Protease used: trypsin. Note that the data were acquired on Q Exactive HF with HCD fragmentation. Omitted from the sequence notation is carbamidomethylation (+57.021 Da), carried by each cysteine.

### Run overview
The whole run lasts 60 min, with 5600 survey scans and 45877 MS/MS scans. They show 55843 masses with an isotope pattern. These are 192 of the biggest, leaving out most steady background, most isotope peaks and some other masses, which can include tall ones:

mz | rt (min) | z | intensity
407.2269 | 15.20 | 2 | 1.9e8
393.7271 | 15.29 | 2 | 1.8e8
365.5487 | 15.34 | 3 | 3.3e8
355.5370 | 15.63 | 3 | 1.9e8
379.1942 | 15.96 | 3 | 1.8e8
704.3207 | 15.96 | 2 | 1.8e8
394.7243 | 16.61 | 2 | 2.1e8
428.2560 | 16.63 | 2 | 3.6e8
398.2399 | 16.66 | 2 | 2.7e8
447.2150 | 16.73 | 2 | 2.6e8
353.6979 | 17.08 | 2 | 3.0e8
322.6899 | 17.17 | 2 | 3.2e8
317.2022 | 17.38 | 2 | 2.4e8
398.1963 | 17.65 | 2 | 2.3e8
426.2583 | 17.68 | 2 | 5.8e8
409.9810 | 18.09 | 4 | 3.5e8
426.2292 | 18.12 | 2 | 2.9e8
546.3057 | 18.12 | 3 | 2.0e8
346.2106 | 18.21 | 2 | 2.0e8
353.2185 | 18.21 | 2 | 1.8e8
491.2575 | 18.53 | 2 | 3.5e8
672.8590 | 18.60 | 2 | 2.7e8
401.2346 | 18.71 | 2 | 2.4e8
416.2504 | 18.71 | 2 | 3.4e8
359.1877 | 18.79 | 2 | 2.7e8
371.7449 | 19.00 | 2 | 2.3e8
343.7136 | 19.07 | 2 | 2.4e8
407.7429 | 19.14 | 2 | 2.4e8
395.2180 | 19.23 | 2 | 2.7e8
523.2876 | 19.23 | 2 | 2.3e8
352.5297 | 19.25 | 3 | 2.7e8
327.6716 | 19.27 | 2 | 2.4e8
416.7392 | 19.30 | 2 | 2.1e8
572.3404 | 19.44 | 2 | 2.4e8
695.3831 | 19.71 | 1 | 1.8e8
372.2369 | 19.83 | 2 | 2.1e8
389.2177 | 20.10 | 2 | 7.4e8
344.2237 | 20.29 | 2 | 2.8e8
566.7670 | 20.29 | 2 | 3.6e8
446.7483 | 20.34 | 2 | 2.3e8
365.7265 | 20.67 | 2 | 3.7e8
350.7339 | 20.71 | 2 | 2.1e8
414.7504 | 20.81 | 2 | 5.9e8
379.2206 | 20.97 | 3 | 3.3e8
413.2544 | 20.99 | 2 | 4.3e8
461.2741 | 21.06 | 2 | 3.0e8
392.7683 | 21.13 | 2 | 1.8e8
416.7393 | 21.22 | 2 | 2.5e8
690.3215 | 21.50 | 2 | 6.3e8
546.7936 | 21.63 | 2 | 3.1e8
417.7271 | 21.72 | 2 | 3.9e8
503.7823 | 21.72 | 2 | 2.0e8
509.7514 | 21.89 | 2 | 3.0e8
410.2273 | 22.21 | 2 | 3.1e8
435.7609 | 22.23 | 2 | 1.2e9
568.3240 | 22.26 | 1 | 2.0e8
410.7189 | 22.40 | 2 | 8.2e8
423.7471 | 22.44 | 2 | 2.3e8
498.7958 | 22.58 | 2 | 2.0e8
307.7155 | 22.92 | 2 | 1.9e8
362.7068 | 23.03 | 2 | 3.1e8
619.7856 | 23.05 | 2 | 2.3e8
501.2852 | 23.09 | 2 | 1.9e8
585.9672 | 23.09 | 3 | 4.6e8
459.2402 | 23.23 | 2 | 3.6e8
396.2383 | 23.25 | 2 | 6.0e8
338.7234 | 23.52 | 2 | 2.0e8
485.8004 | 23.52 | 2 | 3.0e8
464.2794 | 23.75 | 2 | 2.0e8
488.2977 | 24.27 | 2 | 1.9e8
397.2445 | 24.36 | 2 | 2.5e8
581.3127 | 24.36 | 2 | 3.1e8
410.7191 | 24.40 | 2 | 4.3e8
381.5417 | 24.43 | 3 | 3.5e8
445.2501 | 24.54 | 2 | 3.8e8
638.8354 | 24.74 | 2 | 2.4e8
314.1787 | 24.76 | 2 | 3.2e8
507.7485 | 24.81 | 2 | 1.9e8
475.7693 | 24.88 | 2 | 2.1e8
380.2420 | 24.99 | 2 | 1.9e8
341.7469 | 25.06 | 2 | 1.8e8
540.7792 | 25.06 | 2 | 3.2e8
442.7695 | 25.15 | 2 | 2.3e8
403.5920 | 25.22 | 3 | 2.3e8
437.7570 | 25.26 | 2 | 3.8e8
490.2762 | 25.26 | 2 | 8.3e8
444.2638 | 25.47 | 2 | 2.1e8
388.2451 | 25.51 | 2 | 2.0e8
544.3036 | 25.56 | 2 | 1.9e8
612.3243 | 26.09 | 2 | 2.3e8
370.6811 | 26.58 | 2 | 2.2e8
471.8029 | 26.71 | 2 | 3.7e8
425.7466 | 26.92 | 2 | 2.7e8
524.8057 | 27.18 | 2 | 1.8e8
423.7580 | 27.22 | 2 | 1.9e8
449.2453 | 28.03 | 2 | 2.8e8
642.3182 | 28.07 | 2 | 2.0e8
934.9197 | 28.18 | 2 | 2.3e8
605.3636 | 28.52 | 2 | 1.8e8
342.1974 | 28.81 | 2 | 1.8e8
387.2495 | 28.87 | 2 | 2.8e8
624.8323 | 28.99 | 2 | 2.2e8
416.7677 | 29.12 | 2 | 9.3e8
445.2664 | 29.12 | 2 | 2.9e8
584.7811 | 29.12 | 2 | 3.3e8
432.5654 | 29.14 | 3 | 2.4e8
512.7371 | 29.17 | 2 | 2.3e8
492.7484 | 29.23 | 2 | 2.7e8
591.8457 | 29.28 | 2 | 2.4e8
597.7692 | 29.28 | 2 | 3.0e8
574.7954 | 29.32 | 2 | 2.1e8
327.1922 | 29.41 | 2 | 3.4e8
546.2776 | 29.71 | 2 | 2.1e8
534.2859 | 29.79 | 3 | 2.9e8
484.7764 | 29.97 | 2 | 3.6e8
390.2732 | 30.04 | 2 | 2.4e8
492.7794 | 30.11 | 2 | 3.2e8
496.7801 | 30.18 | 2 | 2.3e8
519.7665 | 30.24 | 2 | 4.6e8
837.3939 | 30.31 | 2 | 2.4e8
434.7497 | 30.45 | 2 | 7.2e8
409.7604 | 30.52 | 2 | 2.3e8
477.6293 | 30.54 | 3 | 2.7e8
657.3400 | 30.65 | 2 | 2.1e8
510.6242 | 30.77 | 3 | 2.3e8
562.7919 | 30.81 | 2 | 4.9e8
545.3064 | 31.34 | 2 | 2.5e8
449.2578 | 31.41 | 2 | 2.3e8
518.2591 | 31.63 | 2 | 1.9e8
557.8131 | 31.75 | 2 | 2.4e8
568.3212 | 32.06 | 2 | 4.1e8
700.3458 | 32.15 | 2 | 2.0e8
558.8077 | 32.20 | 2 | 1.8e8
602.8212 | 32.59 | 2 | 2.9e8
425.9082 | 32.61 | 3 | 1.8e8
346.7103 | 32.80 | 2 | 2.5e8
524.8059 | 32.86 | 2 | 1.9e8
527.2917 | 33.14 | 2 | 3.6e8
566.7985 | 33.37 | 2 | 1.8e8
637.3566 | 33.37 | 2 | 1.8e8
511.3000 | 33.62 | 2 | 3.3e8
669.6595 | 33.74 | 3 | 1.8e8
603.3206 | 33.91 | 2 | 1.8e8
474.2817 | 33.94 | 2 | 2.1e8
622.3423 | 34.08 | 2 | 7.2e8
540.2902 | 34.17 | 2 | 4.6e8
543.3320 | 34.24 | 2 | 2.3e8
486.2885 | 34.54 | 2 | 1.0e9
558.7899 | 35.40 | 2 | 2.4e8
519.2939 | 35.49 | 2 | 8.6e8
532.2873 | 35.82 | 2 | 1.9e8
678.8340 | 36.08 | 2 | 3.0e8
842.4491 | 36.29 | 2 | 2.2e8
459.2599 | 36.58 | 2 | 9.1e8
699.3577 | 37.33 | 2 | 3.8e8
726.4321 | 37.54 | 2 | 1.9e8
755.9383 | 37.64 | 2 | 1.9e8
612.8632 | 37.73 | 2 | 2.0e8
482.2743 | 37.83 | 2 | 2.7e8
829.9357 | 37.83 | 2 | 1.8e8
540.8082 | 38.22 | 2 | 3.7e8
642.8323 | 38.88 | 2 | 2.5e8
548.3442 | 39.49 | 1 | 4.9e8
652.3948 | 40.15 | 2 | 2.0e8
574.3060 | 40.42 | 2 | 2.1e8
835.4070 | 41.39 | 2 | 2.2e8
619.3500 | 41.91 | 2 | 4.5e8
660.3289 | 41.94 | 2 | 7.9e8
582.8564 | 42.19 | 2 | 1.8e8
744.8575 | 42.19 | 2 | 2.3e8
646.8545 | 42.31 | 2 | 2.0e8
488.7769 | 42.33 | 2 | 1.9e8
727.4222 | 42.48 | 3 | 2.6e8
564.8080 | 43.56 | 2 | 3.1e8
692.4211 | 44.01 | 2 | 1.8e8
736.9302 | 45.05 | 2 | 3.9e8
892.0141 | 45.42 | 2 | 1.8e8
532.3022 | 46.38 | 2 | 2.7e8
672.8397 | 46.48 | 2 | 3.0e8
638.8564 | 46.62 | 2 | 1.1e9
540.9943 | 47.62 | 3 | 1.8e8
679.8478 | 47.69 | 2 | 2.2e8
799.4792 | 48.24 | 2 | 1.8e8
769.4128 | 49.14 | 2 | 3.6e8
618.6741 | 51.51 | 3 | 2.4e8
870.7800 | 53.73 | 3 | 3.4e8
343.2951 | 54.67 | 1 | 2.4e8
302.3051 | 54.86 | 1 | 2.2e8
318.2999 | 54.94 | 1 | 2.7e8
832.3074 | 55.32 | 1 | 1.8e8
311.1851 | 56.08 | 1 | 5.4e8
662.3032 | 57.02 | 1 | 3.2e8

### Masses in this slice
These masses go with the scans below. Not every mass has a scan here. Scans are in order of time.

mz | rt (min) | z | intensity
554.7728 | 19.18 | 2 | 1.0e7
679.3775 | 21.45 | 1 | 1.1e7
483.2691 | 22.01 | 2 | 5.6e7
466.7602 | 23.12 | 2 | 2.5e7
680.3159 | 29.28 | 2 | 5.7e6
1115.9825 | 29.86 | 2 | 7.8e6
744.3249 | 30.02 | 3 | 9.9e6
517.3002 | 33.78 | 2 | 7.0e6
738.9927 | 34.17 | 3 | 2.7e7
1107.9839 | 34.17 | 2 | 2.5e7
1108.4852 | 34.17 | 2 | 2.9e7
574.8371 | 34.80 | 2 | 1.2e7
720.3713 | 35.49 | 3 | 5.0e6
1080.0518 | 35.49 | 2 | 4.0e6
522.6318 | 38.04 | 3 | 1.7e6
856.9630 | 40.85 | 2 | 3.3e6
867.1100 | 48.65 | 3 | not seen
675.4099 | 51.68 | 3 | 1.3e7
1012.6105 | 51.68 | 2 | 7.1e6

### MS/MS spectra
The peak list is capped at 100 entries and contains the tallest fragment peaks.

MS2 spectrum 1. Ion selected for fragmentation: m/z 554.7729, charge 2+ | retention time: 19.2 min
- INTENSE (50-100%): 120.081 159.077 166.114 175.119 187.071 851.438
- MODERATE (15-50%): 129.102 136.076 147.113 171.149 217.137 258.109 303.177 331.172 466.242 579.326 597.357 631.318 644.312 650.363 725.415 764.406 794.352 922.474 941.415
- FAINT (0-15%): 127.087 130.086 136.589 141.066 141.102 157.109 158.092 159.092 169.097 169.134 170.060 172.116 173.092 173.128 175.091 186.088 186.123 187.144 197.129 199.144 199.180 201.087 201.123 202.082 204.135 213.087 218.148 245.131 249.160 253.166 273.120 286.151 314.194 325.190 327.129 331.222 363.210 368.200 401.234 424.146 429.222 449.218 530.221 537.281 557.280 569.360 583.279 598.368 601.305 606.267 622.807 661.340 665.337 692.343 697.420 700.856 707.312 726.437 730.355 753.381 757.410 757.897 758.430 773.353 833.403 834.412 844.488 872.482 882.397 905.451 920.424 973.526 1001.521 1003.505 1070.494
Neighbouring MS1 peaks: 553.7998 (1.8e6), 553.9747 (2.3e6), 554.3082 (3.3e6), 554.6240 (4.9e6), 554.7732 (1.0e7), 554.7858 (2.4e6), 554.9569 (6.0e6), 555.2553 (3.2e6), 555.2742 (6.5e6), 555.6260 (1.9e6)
Identified fragments:
y1: 175.12
y3: 303.18
y4: 466.24
y5: 579.33
y6: 650.36
y7: 764.41
y8: 851.44
y9: 922.47
b2: 187.07
b3: 258.11
b6: 530.22
y1-H2O: 157.11
y1-NH3: 158.09
y3-NH3: 286.15
y4-NH3: 449.22
y8-NH3: 834.41
y9-NH3: 905.45
b4-H2O: 327.13
a2: 159.08
int. ASN: 273.12
Y immonium: 136.08
Best match: DAASNALYGAR (99%)

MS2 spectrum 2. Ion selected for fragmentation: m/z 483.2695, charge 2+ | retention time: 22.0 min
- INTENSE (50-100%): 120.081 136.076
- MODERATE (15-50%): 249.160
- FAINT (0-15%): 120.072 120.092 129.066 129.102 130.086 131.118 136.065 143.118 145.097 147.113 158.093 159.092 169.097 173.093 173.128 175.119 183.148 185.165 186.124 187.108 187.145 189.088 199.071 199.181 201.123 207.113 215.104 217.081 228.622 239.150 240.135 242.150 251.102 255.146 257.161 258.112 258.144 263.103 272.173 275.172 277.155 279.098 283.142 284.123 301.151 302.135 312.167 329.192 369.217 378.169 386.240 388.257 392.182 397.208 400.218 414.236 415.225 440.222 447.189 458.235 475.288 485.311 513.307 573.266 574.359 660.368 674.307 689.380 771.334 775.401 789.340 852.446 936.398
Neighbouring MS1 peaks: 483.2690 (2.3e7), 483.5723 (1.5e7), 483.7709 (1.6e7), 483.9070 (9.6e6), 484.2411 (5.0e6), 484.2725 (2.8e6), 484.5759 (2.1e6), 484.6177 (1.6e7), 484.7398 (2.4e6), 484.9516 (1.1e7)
Identified fragments:
y1: 147.11
y2: 275.17
y3: 388.26
y4: 475.29
y5: 574.36
y6: 689.38
y7: 852.45
b2: 277.16
b3: 392.18
y1-H2O: 129.10
y1-NH3: 130.09
y2-H2O: 257.16
y2-NH3: 258.14
a2: 249.16
int. VS-H2O: 169.10
int. SI-CO: 173.13
int. VS: 187.11
int. SI: 201.12
int. DV: 215.10
int. IQ: 242.15
int. YD-CO: 251.10
int. YD: 279.10
int. DVS-H2O: 284.12
int. DVS: 302.14
int. YDV: 378.17
Y immonium: 136.08
Best match: LYDVSIQK (99%)

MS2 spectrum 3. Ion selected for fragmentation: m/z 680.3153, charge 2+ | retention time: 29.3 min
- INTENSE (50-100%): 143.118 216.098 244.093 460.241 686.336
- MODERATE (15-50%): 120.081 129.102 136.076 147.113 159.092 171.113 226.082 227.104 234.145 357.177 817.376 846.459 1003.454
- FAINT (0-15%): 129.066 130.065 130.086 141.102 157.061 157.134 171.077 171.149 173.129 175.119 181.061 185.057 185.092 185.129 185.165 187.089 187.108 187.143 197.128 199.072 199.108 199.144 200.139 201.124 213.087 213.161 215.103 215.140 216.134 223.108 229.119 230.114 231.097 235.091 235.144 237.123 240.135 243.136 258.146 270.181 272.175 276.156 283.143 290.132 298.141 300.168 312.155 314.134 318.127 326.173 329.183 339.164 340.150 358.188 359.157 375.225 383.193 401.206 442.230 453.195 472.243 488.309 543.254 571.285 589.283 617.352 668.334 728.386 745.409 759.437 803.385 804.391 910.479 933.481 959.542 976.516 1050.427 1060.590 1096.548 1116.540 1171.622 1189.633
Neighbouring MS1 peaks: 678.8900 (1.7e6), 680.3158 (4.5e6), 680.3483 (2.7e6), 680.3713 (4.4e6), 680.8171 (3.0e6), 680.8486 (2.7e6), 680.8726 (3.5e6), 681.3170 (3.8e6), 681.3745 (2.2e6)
Identified fragments:
y1: 147.11
y2: 234.15
y4: 460.24
y5: 589.28
y6: 686.34
y7: 817.38
y8: 1003.45
y9: 1116.54
b2: 244.09
b3: 357.18
b4: 543.25
y1-H2O: 129.10
y1-NH3: 130.09
y2-H2O: 216.13
y4-H2O: 442.23
b2-H2O: 226.08
b3-H2O: 339.16
b3-NH3: 340.15
a2: 216.10
a3: 329.18
int. PE-CO: 199.11
int. EI-CO: 215.14
int. PE: 227.10
int. EI: 243.14
int. WM-CO: 290.13
int. PES: 314.13
int. WM: 318.13
int. PEPE: 453.20
W immonium: 159.09
Best match: NEIWMPEPESK (99%)

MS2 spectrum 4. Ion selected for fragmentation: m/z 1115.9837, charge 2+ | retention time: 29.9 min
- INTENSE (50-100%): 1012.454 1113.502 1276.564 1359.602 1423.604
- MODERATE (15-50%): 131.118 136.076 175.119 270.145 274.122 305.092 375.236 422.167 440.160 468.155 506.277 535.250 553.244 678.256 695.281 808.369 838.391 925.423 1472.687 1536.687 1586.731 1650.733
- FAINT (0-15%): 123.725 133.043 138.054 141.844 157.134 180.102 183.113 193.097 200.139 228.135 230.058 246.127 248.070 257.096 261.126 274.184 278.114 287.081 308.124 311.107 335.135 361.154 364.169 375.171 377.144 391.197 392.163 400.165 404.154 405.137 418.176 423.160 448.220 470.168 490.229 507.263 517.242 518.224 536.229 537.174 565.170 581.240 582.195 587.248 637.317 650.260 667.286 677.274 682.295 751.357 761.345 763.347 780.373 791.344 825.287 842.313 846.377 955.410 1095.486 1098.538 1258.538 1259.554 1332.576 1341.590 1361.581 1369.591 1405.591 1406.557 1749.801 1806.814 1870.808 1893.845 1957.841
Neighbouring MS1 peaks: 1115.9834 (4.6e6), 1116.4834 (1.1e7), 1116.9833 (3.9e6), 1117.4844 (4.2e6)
Identified fragments:
y1: 175.12
y2: 274.18
y3: 375.24
y4: 506.28
y5: 637.32
y6: 751.36
y7: 838.39
y8: 925.42
y9: 1012.45
y10: 1113.50
y11: 1276.56
y12: 1423.60
y13: 1536.69
y14: 1650.73
y16: 1870.81
y17: 1957.84
b2: 274.12
b3: 361.15
b4: 418.18
b5: 581.24
b6: 695.28
b7: 808.37
b8: 955.41
y10-H2O: 1095.49
y12-CH4SO: 1359.60
y12-H2O: 1405.59
y13-CH4SO: 1472.69
y14-CH4SO: 1586.73
y15-CH4SO: 1749.80
y16-CH4SO: 1806.81
y17-CH4SO: 1893.85
b4-H2O: 400.17
b6-H2O: 677.27
b6-NH3: 678.26
b7-NH3: 791.34
a2: 246.13
a5: 553.24
a6: 667.29
a7: 780.37
int. NI-CO: 200.14
int. NI: 228.14
int. CS-H2O: 230.06
int. CS: 248.07
int. IM[Oxidation]: 261.13
int. YN: 278.11
int. CSG-H2O: 287.08
int. CSG: 305.09
int. SGY: 308.12
int. M[Oxidation]Y: 311.11
int. GYN: 335.14
int. NIM[Oxidation]: 375.17
int. YNI: 391.20
int. SGYN: 422.17
int. GYNI: 448.22
int. CSGY: 468.16
C(cam) immonium: 133.04
Y immonium: 136.08
Best match: ICSGYNIM[Oxidation]YTSSSNMMTVR (99%)

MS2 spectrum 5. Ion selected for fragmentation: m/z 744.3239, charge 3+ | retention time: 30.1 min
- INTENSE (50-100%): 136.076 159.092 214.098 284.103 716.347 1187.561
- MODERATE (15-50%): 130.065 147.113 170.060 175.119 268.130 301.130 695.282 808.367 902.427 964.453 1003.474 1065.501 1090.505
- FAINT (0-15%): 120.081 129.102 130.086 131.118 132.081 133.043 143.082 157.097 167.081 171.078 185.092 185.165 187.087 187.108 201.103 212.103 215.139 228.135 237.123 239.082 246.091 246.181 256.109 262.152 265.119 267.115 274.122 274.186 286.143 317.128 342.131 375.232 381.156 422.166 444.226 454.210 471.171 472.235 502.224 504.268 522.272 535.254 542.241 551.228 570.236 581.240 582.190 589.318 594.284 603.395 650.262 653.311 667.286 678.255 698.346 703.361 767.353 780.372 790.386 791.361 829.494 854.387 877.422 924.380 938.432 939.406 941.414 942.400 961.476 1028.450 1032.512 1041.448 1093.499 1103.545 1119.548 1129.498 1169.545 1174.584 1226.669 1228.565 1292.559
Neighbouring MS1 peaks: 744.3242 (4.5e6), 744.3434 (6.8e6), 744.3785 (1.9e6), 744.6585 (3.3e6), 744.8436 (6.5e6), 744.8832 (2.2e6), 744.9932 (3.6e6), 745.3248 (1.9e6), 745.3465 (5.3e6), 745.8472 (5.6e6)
Same neutral mass as scan 4, in a different charge state and at about the same time. A modification may sit on another residue here, which would move the fragments between the two sites. Recurring here: scan 4's b2, b5, b6, b7, y1, y2 and y3.
Identified fragments:
y1: 175.12
y2: 274.19
y3: 375.23
y4: 522.27
y5: 653.31
y6: 767.35
y7: 854.39
y8: 941.41
y9: 1028.45
y10: 1129.50
y11: 1292.56
b2: 274.12
b5: 581.24
b6: 695.28
b7: 808.37
b8: 939.41
y6-CH4SO: 703.36
y7-CH4SO: 790.39
y8-CH4SO: 877.42
y9-CH4SO: 964.45
y10-CH4SO: 1065.50
y11-CH4SO: 1228.57
b2-H2O: 256.11
b6-NH3: 678.26
a6: 667.29
a7: 780.37
int. SGYN: 422.17
C(cam) immonium: 133.04
Y immonium: 136.08
Best match: ICSGYNIMYTSSSNMM[Oxidation]TVR (90%) or ICSGYNIMYTSSSNM[Oxidation]MTVR (10%)
Localization is not certain.

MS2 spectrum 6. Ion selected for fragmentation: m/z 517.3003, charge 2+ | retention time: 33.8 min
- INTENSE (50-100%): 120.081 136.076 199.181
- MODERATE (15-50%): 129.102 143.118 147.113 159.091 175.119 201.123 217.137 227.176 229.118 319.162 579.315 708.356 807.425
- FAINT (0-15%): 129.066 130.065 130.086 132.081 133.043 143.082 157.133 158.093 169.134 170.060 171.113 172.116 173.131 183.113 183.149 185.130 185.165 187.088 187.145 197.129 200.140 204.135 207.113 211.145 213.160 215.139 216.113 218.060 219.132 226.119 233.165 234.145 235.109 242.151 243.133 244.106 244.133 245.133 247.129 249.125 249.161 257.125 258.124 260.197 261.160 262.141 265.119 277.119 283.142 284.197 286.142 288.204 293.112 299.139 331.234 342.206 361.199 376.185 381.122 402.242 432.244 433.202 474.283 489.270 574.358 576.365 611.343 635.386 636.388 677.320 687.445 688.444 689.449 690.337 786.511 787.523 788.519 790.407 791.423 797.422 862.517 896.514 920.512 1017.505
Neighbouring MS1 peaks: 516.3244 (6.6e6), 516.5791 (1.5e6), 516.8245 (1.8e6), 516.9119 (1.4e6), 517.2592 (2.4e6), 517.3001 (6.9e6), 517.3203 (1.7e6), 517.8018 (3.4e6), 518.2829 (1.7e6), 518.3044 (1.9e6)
Identified fragments:
y1: 147.11
y2: 262.14
y3: 319.16
y4: 432.24
y5: 579.32
y6: 708.36
y7: 807.43
y8: 920.51
b2: 227.18
y1-H2O: 129.10
y1-NH3: 130.09
y2-H2O: 244.13
a2: 199.18
int. LGD: 286.14
int. VEF: 376.19
int. IVEF: 489.27
F immonium: 120.08
Best match: IIVEFLGDK (99%)

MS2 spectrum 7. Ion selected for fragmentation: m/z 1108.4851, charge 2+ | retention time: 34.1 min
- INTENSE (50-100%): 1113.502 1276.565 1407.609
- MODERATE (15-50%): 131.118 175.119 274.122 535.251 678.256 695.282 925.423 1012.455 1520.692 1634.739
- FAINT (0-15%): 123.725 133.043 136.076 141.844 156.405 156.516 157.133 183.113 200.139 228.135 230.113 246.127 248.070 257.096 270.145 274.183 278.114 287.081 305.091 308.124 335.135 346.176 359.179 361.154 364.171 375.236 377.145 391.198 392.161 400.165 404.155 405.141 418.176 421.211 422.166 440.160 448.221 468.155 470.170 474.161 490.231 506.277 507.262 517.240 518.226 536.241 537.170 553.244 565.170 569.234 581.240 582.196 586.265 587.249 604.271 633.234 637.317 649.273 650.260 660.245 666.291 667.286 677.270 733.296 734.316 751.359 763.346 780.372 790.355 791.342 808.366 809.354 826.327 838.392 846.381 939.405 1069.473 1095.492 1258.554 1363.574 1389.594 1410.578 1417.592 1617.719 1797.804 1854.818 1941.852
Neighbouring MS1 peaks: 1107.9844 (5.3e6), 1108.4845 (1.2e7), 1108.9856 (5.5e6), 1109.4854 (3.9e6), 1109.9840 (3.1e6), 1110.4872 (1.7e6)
Identified fragments:
y1: 175.12
y3: 375.24
y4: 506.28
y5: 637.32
y6: 751.36
y7: 838.39
y8: 925.42
y9: 1012.46
y10: 1113.50
y11: 1276.57
y12: 1407.61
y13: 1520.69
y14: 1634.74
y15: 1797.80
y16: 1854.82
y17: 1941.85
b2: 274.12
b3: 361.15
b4: 418.18
b5: 581.24
b6: 695.28
b7: 808.37
b8: 939.41
y10-H2O: 1095.49
y11-H2O: 1258.55
y12-H2O: 1389.59
y14-NH3: 1617.72
y14-NH3²⁺: 809.35
b4-H2O: 400.17
b6-H2O: 677.27
b6-NH3: 678.26
b7-H2O: 790.36
b7-NH3: 791.34
a2: 246.13
a5: 553.24
a6: 667.29
a7: 780.37
int. NI-CO: 200.14
int. NI: 228.14
int. CS: 248.07
int. YN: 278.11
int. CSG-H2O: 287.08
int. CSG: 305.09
int. SGY: 308.12
int. GYN: 335.14
int. YNI: 391.20
int. SGYN: 422.17
int. GYNI: 448.22
int. CSGY: 468.16
C(cam) immonium: 133.04
Y immonium: 136.08
Best match: ICSGYNIMYTSSSNMMTVR with an M+1 precursor (99%)

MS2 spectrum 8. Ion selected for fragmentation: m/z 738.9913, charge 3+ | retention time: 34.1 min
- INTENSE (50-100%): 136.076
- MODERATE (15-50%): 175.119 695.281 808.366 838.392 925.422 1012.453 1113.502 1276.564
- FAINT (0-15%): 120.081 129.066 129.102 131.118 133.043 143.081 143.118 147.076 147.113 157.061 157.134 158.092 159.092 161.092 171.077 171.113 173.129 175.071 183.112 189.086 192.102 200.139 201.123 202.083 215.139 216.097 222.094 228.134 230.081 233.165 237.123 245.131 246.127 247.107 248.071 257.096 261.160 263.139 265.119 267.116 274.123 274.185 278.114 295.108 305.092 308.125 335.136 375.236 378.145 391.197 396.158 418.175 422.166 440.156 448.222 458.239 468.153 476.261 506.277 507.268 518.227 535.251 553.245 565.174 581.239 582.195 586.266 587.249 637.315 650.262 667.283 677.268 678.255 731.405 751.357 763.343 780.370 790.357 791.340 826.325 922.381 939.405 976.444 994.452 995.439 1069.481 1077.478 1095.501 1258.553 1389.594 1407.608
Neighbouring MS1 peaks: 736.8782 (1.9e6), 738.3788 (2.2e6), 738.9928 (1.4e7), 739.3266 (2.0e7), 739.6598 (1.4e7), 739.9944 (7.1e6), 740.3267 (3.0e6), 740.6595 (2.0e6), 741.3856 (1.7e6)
Against scan 5, this peptide measures about 16.00 Da lighter. The peaks in common include that scan's b2, b5, b6, b7, b8, y1, y2 and y3. Moved by the same mass: that scan's y4 to 506.28, y5 to 637.32, y6 to 751.36, y7 to 838.39, y8 to 925.42.
Identified fragments:
y1: 175.12
y2: 274.19
y3: 375.24
y4: 506.28
y5: 637.32
y6: 751.36
y7: 838.39
y8: 925.42
y9: 1012.45
y10: 1113.50
y11: 1276.56
y12: 1407.61
b2: 274.12
b4: 418.18
b5: 581.24
b6: 695.28
b7: 808.37
b8: 939.41
y1-NH3: 158.09
y9-H2O: 994.45
y10-H2O: 1095.50
y11-H2O: 1258.55
y12-H2O: 1389.59
b6-H2O: 677.27
b6-NH3: 678.26
b7-H2O: 790.36
b7-NH3: 791.34
b8-NH3: 922.38
a2: 246.13
a5: 553.25
a6: 667.28
a7: 780.37
int. SS-CO: 147.08
int. SS-H2O: 157.06
int. TS-CO: 161.09
int. TS-H2O: 171.08
int. TV-CO: 173.13
int. SS: 175.07
int. TV-H2O: 183.11
int. TS: 189.09
int. NI-CO: 200.14
int. TV: 201.12
int. SN: 202.08
int. NI: 228.13
int. YT-CO: 237.12
int. IM: 245.13
int. YT-H2O: 247.11
int. CS: 248.07
int. YT: 265.12
int. MY-CO: 267.12
int. YN: 278.11
int. MY: 295.11
int. CSG: 305.09
int. SGY: 308.13
int. GYN: 335.14
int. MYT-H2O: 378.15
int. YNI: 391.20
int. MYT: 396.16
int. SGYN: 422.17
int. GYNI: 448.22
int. CSGY: 468.15
C(cam) immonium: 133.04
Y immonium: 136.08
Best match: ICSGYNIMYTSSSNMMTVR (99%)

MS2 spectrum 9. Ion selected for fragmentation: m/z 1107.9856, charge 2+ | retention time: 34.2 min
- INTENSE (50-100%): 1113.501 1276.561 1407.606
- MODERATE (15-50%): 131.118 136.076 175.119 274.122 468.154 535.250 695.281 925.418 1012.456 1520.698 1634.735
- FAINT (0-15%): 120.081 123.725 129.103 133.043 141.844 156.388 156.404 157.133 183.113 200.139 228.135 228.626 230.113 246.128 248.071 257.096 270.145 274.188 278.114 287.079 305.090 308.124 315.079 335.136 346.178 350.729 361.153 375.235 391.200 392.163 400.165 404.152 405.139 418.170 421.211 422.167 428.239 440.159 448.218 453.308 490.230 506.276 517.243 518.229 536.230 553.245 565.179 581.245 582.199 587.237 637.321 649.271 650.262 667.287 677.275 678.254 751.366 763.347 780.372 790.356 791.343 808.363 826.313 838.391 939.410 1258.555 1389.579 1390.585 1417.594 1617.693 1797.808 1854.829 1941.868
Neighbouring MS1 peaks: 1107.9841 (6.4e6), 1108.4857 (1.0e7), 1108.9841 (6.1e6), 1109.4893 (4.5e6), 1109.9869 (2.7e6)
The same neutral mass as scan 8, at another charge and at about the same time. Recurring here: that scan's y5, y6, y7, y8, y9, y10, y11 and y12.
Identified fragments:
y1: 175.12
y2: 274.19
y3: 375.24
y4: 506.28
y5: 637.32
y6: 751.37
y7: 838.39
y8: 925.42
y9: 1012.46
y10: 1113.50
y11: 1276.56
y12: 1407.61
y13: 1520.70
y14: 1634.74
y15: 1797.81
y16: 1854.83
y17: 1941.87
b2: 274.12
b3: 361.15
b4: 418.17
b5: 581.25
b6: 695.28
b7: 808.36
b8: 939.41
y11-H2O: 1258.56
y12-H2O: 1389.58
y12-NH3: 1390.59
y14-NH3: 1617.69
b4-H2O: 400.17
b6-H2O: 677.28
b6-NH3: 678.25
b7-H2O: 790.36
b7-NH3: 791.34
a2: 246.13
a5: 553.25
a6: 667.29
a7: 780.37
int. NI-CO: 200.14
int. NI: 228.14
int. CS: 248.07
int. YN: 278.11
int. CSG-H2O: 287.08
int. CSG: 305.09
int. SGY: 308.12
int. GYN: 335.14
int. YNI: 391.20
int. SGYN: 422.17
int. GYNI: 448.22
int. CSGY: 468.15
C(cam) immonium: 133.04
Y immonium: 136.08
Best match: ICSGYNIMYTSSSNMMTVR (99%)

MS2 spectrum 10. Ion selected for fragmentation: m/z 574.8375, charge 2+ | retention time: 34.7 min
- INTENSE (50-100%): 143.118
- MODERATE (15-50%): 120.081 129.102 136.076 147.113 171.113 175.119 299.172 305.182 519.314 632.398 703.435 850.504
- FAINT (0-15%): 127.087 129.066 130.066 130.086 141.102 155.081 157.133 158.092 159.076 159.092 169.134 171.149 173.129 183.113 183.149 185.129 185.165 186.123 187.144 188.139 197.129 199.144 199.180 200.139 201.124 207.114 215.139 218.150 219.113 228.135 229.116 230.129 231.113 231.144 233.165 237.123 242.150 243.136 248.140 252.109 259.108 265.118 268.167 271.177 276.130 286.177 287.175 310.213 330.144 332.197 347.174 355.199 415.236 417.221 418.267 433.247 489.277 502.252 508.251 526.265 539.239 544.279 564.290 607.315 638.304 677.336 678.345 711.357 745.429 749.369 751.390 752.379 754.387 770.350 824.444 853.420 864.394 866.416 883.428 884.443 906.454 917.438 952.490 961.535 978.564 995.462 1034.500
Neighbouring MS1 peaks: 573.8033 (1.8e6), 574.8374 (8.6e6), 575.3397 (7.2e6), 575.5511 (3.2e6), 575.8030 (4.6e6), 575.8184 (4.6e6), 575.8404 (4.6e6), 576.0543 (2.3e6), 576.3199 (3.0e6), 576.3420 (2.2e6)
Identified fragments:
y1: 147.11
y2: 218.15
y3: 305.18
y4: 418.27
y5: 519.31
y6: 632.40
y7: 703.44
y8: 850.50
y9: 978.56
b2: 171.11
b3: 299.17
y1-H2O: 129.10
y1-NH3: 130.09
y2-H2O: 200.14
y2-NH3: 201.12
y3-H2O: 287.18
y9-NH3: 961.54
a2: 143.12
a3: 271.18
int. AI-CO: 157.13
int. SA: 159.08
int. AI: 185.13
int. IT-CO: 187.14
int. IT-H2O: 197.13
int. IT: 215.14
int. FA: 219.11
int. LQ: 242.15
int. AIT-H2O: 268.17
int. AIT: 286.18
int. FAI: 332.20
int. QFA: 347.17
int. FAIT: 433.25
F immonium: 120.08
Best match: GLQFAITISAK (99%)

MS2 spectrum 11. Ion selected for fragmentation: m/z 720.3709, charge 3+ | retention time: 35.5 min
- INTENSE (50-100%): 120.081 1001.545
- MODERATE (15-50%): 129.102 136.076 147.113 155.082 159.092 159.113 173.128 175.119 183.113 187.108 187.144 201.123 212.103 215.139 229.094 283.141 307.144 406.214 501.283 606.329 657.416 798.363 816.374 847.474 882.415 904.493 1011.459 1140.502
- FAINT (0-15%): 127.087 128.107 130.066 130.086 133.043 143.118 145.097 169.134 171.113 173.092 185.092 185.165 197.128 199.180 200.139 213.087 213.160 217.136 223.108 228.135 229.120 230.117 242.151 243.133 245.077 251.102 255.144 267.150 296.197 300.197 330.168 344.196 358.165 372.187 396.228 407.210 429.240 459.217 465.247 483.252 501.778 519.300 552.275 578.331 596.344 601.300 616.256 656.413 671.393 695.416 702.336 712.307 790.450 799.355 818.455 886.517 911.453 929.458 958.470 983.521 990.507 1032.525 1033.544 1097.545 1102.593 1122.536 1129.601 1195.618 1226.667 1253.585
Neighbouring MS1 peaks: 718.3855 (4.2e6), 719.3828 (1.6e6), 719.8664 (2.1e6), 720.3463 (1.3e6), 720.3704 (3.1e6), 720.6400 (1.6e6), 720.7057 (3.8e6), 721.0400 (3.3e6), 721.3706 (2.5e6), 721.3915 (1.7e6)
Identified fragments:
y1: 147.11
y2: 307.14
y3: 406.21
y4: 519.30
y5: 606.33
y7: 790.45
y8: 847.47
y9: 904.49
y10: 1001.55
y11: 1102.59
b2: 201.12
b7: 702.34
b9: 816.37
b10: 929.46
y1-H2O: 129.10
y1-NH3: 130.09
y4-H2O: 501.28
b2-H2O: 183.11
b3-H2O: 296.20
b9-H2O: 798.36
b10-H2O: 911.45
a2: 173.13
int. PGG: 212.10
int. GGL: 228.14
int. GAL: 242.15
int. PGGA: 283.14
int. TLD: 330.17
int. PGGAL: 396.23
C(cam) immonium: 133.04
Best match: VTLDESGGGLQTPGGALSLVCK (99%)

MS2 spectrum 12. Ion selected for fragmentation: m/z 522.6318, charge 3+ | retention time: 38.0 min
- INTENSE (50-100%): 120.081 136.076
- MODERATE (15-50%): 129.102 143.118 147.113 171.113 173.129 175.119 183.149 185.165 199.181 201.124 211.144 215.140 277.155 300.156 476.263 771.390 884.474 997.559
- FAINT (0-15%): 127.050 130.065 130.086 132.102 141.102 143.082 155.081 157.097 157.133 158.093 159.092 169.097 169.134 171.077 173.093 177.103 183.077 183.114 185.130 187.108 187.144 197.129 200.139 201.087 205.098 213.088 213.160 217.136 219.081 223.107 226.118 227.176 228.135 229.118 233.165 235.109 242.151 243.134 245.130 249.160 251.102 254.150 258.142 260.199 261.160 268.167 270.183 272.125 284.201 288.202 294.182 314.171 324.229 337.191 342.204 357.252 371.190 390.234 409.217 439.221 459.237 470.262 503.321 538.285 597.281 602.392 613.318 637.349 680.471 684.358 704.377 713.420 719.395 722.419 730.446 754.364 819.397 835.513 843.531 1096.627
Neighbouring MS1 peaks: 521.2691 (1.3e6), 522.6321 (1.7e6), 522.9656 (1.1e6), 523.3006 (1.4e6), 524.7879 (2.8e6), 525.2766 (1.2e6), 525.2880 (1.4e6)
Identified fragments:
y1: 175.12
y4: 476.26
y5: 613.32
y6: 684.36
y7: 771.39
y8: 884.47
y9: 997.56
y10: 1096.63
b2: 157.10
b3: 270.18
b5: 470.26
y1-NH3: 158.09
y4-NH3: 459.24
y7-NH3: 754.36
a2: 129.10
int. GLE: 300.16
int. LEA: 314.17
int. GLEA: 371.19
int. LSAH: 409.22
F immonium: 120.08
Best match: VGLEAVLLSAHPGFR (99%)

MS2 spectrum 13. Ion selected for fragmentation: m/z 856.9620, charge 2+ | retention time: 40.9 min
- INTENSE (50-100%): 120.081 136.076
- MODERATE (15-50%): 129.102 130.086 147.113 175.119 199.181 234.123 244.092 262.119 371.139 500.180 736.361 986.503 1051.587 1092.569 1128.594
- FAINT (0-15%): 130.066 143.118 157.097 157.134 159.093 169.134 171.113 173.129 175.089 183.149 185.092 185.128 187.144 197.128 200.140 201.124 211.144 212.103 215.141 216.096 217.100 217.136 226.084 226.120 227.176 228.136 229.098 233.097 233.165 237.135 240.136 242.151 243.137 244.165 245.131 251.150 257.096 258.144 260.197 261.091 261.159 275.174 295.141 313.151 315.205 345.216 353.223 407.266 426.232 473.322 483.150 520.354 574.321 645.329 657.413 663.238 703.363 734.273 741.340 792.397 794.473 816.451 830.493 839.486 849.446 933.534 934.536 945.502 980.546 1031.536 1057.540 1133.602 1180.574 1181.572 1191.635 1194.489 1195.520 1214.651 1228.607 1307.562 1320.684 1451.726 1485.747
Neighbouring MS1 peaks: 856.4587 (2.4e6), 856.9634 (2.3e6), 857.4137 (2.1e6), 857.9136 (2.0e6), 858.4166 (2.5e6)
Identified fragments:
y1: 175.12
y5: 736.36
y6: 849.45
y7: 986.50
y8: 1057.54
y10: 1228.61
y13: 1485.75
b2: 227.18
a2: 199.18
int. LGS-H2O: 240.14
int. LGS: 258.14
F immonium: 120.08
W immonium: 159.09
Best match: ILGSLGNAHLPMFWR with an M+1 precursor (90%)

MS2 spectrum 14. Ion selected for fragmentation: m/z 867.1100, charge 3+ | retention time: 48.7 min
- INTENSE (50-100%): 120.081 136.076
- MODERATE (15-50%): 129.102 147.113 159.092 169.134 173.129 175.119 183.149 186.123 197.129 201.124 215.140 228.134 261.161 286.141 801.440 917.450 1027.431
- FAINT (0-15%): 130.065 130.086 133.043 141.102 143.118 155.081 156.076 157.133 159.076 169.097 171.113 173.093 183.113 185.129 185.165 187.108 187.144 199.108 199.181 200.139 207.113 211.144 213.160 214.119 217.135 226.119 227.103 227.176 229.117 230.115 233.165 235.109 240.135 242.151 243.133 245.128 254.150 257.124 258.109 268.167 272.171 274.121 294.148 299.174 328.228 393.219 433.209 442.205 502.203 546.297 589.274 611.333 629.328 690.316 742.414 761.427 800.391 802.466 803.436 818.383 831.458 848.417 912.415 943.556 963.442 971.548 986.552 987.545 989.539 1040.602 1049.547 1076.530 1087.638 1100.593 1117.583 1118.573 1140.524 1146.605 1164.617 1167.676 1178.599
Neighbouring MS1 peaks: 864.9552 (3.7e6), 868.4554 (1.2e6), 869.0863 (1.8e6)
Identified fragments:
y1: 147.11
y2: 294.15
y3: 393.22
y8: 912.42
y9: 1027.43
y10: 1140.52
b2: 171.11
b3: 286.14
b5: 546.30
b11: 1146.61
y1-H2O: 129.10
y1-NH3: 130.09
y8-CH4SO: 848.42
y9-CH4SO: 963.44
y10-CH4SO: 1076.53
b7-H2O: 742.41
a2: 143.12
int. GDIF: 433.21
F immonium: 120.08
Best match: IGDIFLTLTGDVNVIDGEDFAVM[Oxidation]K with an M+1 precursor (85%)

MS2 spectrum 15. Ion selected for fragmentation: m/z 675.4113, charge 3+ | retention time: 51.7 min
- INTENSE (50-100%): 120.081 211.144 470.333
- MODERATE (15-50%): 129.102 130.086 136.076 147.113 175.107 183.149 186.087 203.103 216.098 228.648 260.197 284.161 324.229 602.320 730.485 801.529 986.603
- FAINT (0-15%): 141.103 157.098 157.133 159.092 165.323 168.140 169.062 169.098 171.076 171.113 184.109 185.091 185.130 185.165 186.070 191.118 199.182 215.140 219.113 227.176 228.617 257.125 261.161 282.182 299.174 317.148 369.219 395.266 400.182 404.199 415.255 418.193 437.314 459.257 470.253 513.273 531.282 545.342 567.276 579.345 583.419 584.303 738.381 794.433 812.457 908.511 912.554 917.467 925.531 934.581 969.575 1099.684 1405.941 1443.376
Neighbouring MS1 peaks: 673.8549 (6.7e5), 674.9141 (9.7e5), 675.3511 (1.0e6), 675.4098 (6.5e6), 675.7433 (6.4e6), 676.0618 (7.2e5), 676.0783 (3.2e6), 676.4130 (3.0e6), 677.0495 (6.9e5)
Identified fragments:
y1: 147.11
y2: 260.20
y4: 470.33
y5: 583.42
y6: 730.49
y7: 801.53
y9: 986.60
y10: 1099.68
b2: 203.10
b3: 317.15
b4: 418.19
b5: 531.28
b6: 602.32
b8: 812.46
b9: 925.53
y1-H2O: 129.10
y1-NH3: 130.09
y8-NH3: 912.55
y9-NH3: 969.58
b2-H2O: 185.09
b4-H2O: 400.18
b5-H2O: 513.27
b6-H2O: 584.30
b8-H2O: 794.43
b9-NH3: 908.51
a2: 175.11
int. AP-CO: 141.10
int. IA-CO: 157.13
int. AP: 169.10
int. LG: 171.11
int. PL-CO: 183.15
int. IA: 185.13
int. GQ: 186.09
int. AF-CO: 191.12
int. LL-CO: 199.18
int. PL: 211.14
int. TI: 215.14
int. TN: 216.10
int. AF: 219.11
int. LL: 227.18
int. GQA: 257.13
int. FL: 261.16
int. IAP: 282.18
int. LGQ: 299.17
int. PLL: 324.23
int. IAPL: 395.27
int. PLLL: 437.31
F immonium: 120.08
Best match: TTNTIAPLLLGQAFLPLLK (99%)

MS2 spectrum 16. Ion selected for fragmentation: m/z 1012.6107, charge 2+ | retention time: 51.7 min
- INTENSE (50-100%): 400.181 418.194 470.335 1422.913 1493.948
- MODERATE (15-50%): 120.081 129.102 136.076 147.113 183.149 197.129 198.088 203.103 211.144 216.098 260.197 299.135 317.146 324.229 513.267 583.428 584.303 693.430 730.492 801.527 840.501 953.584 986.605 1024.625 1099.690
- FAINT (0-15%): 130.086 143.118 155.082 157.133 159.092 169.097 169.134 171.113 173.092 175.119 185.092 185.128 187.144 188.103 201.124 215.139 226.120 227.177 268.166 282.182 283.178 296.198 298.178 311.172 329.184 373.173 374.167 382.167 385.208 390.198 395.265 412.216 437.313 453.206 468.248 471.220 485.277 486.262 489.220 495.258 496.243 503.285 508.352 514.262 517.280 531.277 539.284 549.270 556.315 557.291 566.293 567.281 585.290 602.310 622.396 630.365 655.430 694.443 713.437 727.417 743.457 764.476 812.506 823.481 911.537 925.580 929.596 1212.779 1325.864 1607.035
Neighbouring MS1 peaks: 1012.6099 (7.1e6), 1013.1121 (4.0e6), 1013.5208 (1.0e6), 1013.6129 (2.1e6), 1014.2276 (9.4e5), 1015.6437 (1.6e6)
Same neutral mass as scan 15, in a different charge state and at about the same time. The peaks in common include scan 15's b6, y1, y2, y4, y6, y7, y9 and y10.
Identified fragments:
y1: 147.11
y2: 260.20
y4: 470.34
y6: 730.49
y7: 801.53
y9: 986.61
y10: 1099.69
y11: 1212.78
y12: 1325.86
y13: 1422.91
y14: 1493.95
y15: 1607.04
b2: 203.10
b3: 317.15
b4: 418.19
b5: 531.28
b6: 602.31
y1-H2O: 129.10
y1-NH3: 130.09
y18-NH3²⁺: 953.58
b2-H2O: 185.09
b3-H2O: 299.14
b4-H2O: 400.18
b5-H2O: 513.27
b6-H2O: 584.30
b6-NH3: 585.29
a4: 390.20
a5: 503.29
int. LG-CO: 143.12
int. IA-CO: 157.13
int. AP: 169.10
int. LG: 171.11
int. PL-CO: 183.15
int. IA: 185.13
int. TI-CO: 187.14
int. TN-CO: 188.10
int. TI-H2O: 197.13
int. TN-H2O: 198.09
int. PL: 211.14
int. TI: 215.14
int. TN: 216.10
int. LL: 227.18
int. IAP: 282.18
int. NTI-H2O: 311.17
int. PLL: 324.23
int. NTI: 329.18
int. IAPL: 395.27
int. PLLL: 437.31
int. PLLLGQ: 622.40
F immonium: 120.08
Best match: TTNTIAPLLLGQAFLPLLK (99%)

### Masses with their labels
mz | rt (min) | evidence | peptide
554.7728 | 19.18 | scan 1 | DAASNALYGAR
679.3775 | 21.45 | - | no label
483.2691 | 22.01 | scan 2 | LYDVSIQK
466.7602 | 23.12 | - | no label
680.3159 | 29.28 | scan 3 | NEIWMPEPESK
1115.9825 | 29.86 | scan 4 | ICSGYNIM[Oxidation]YTSSSNMMTVR
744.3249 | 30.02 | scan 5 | ICSGYNIMYTSSSNMM[Oxidation]TVR (site uncertain)
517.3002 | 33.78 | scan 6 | IIVEFLGDK
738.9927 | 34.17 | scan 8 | ICSGYNIMYTSSSNMMTVR
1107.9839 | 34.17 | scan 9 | ICSGYNIMYTSSSNMMTVR
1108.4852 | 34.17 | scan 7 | ICSGYNIMYTSSSNMMTVR with an M+1 precursor
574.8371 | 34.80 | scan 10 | GLQFAITISAK
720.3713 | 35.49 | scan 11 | VTLDESGGGLQTPGGALSLVCK
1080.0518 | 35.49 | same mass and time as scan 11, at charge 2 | VTLDESGGGLQTPGGALSLVCK
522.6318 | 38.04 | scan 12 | VGLEAVLLSAHPGFR
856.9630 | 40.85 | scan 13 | ILGSLGNAHLPMFWR with an M+1 precursor
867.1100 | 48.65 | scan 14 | IGDIFLTLTGDVNVIDGEDFAVM[Oxidation]K with an M+1 precursor
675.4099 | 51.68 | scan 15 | TTNTIAPLLLGQAFLPLLK
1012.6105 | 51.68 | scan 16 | TTNTIAPLLLGQAFLPLLK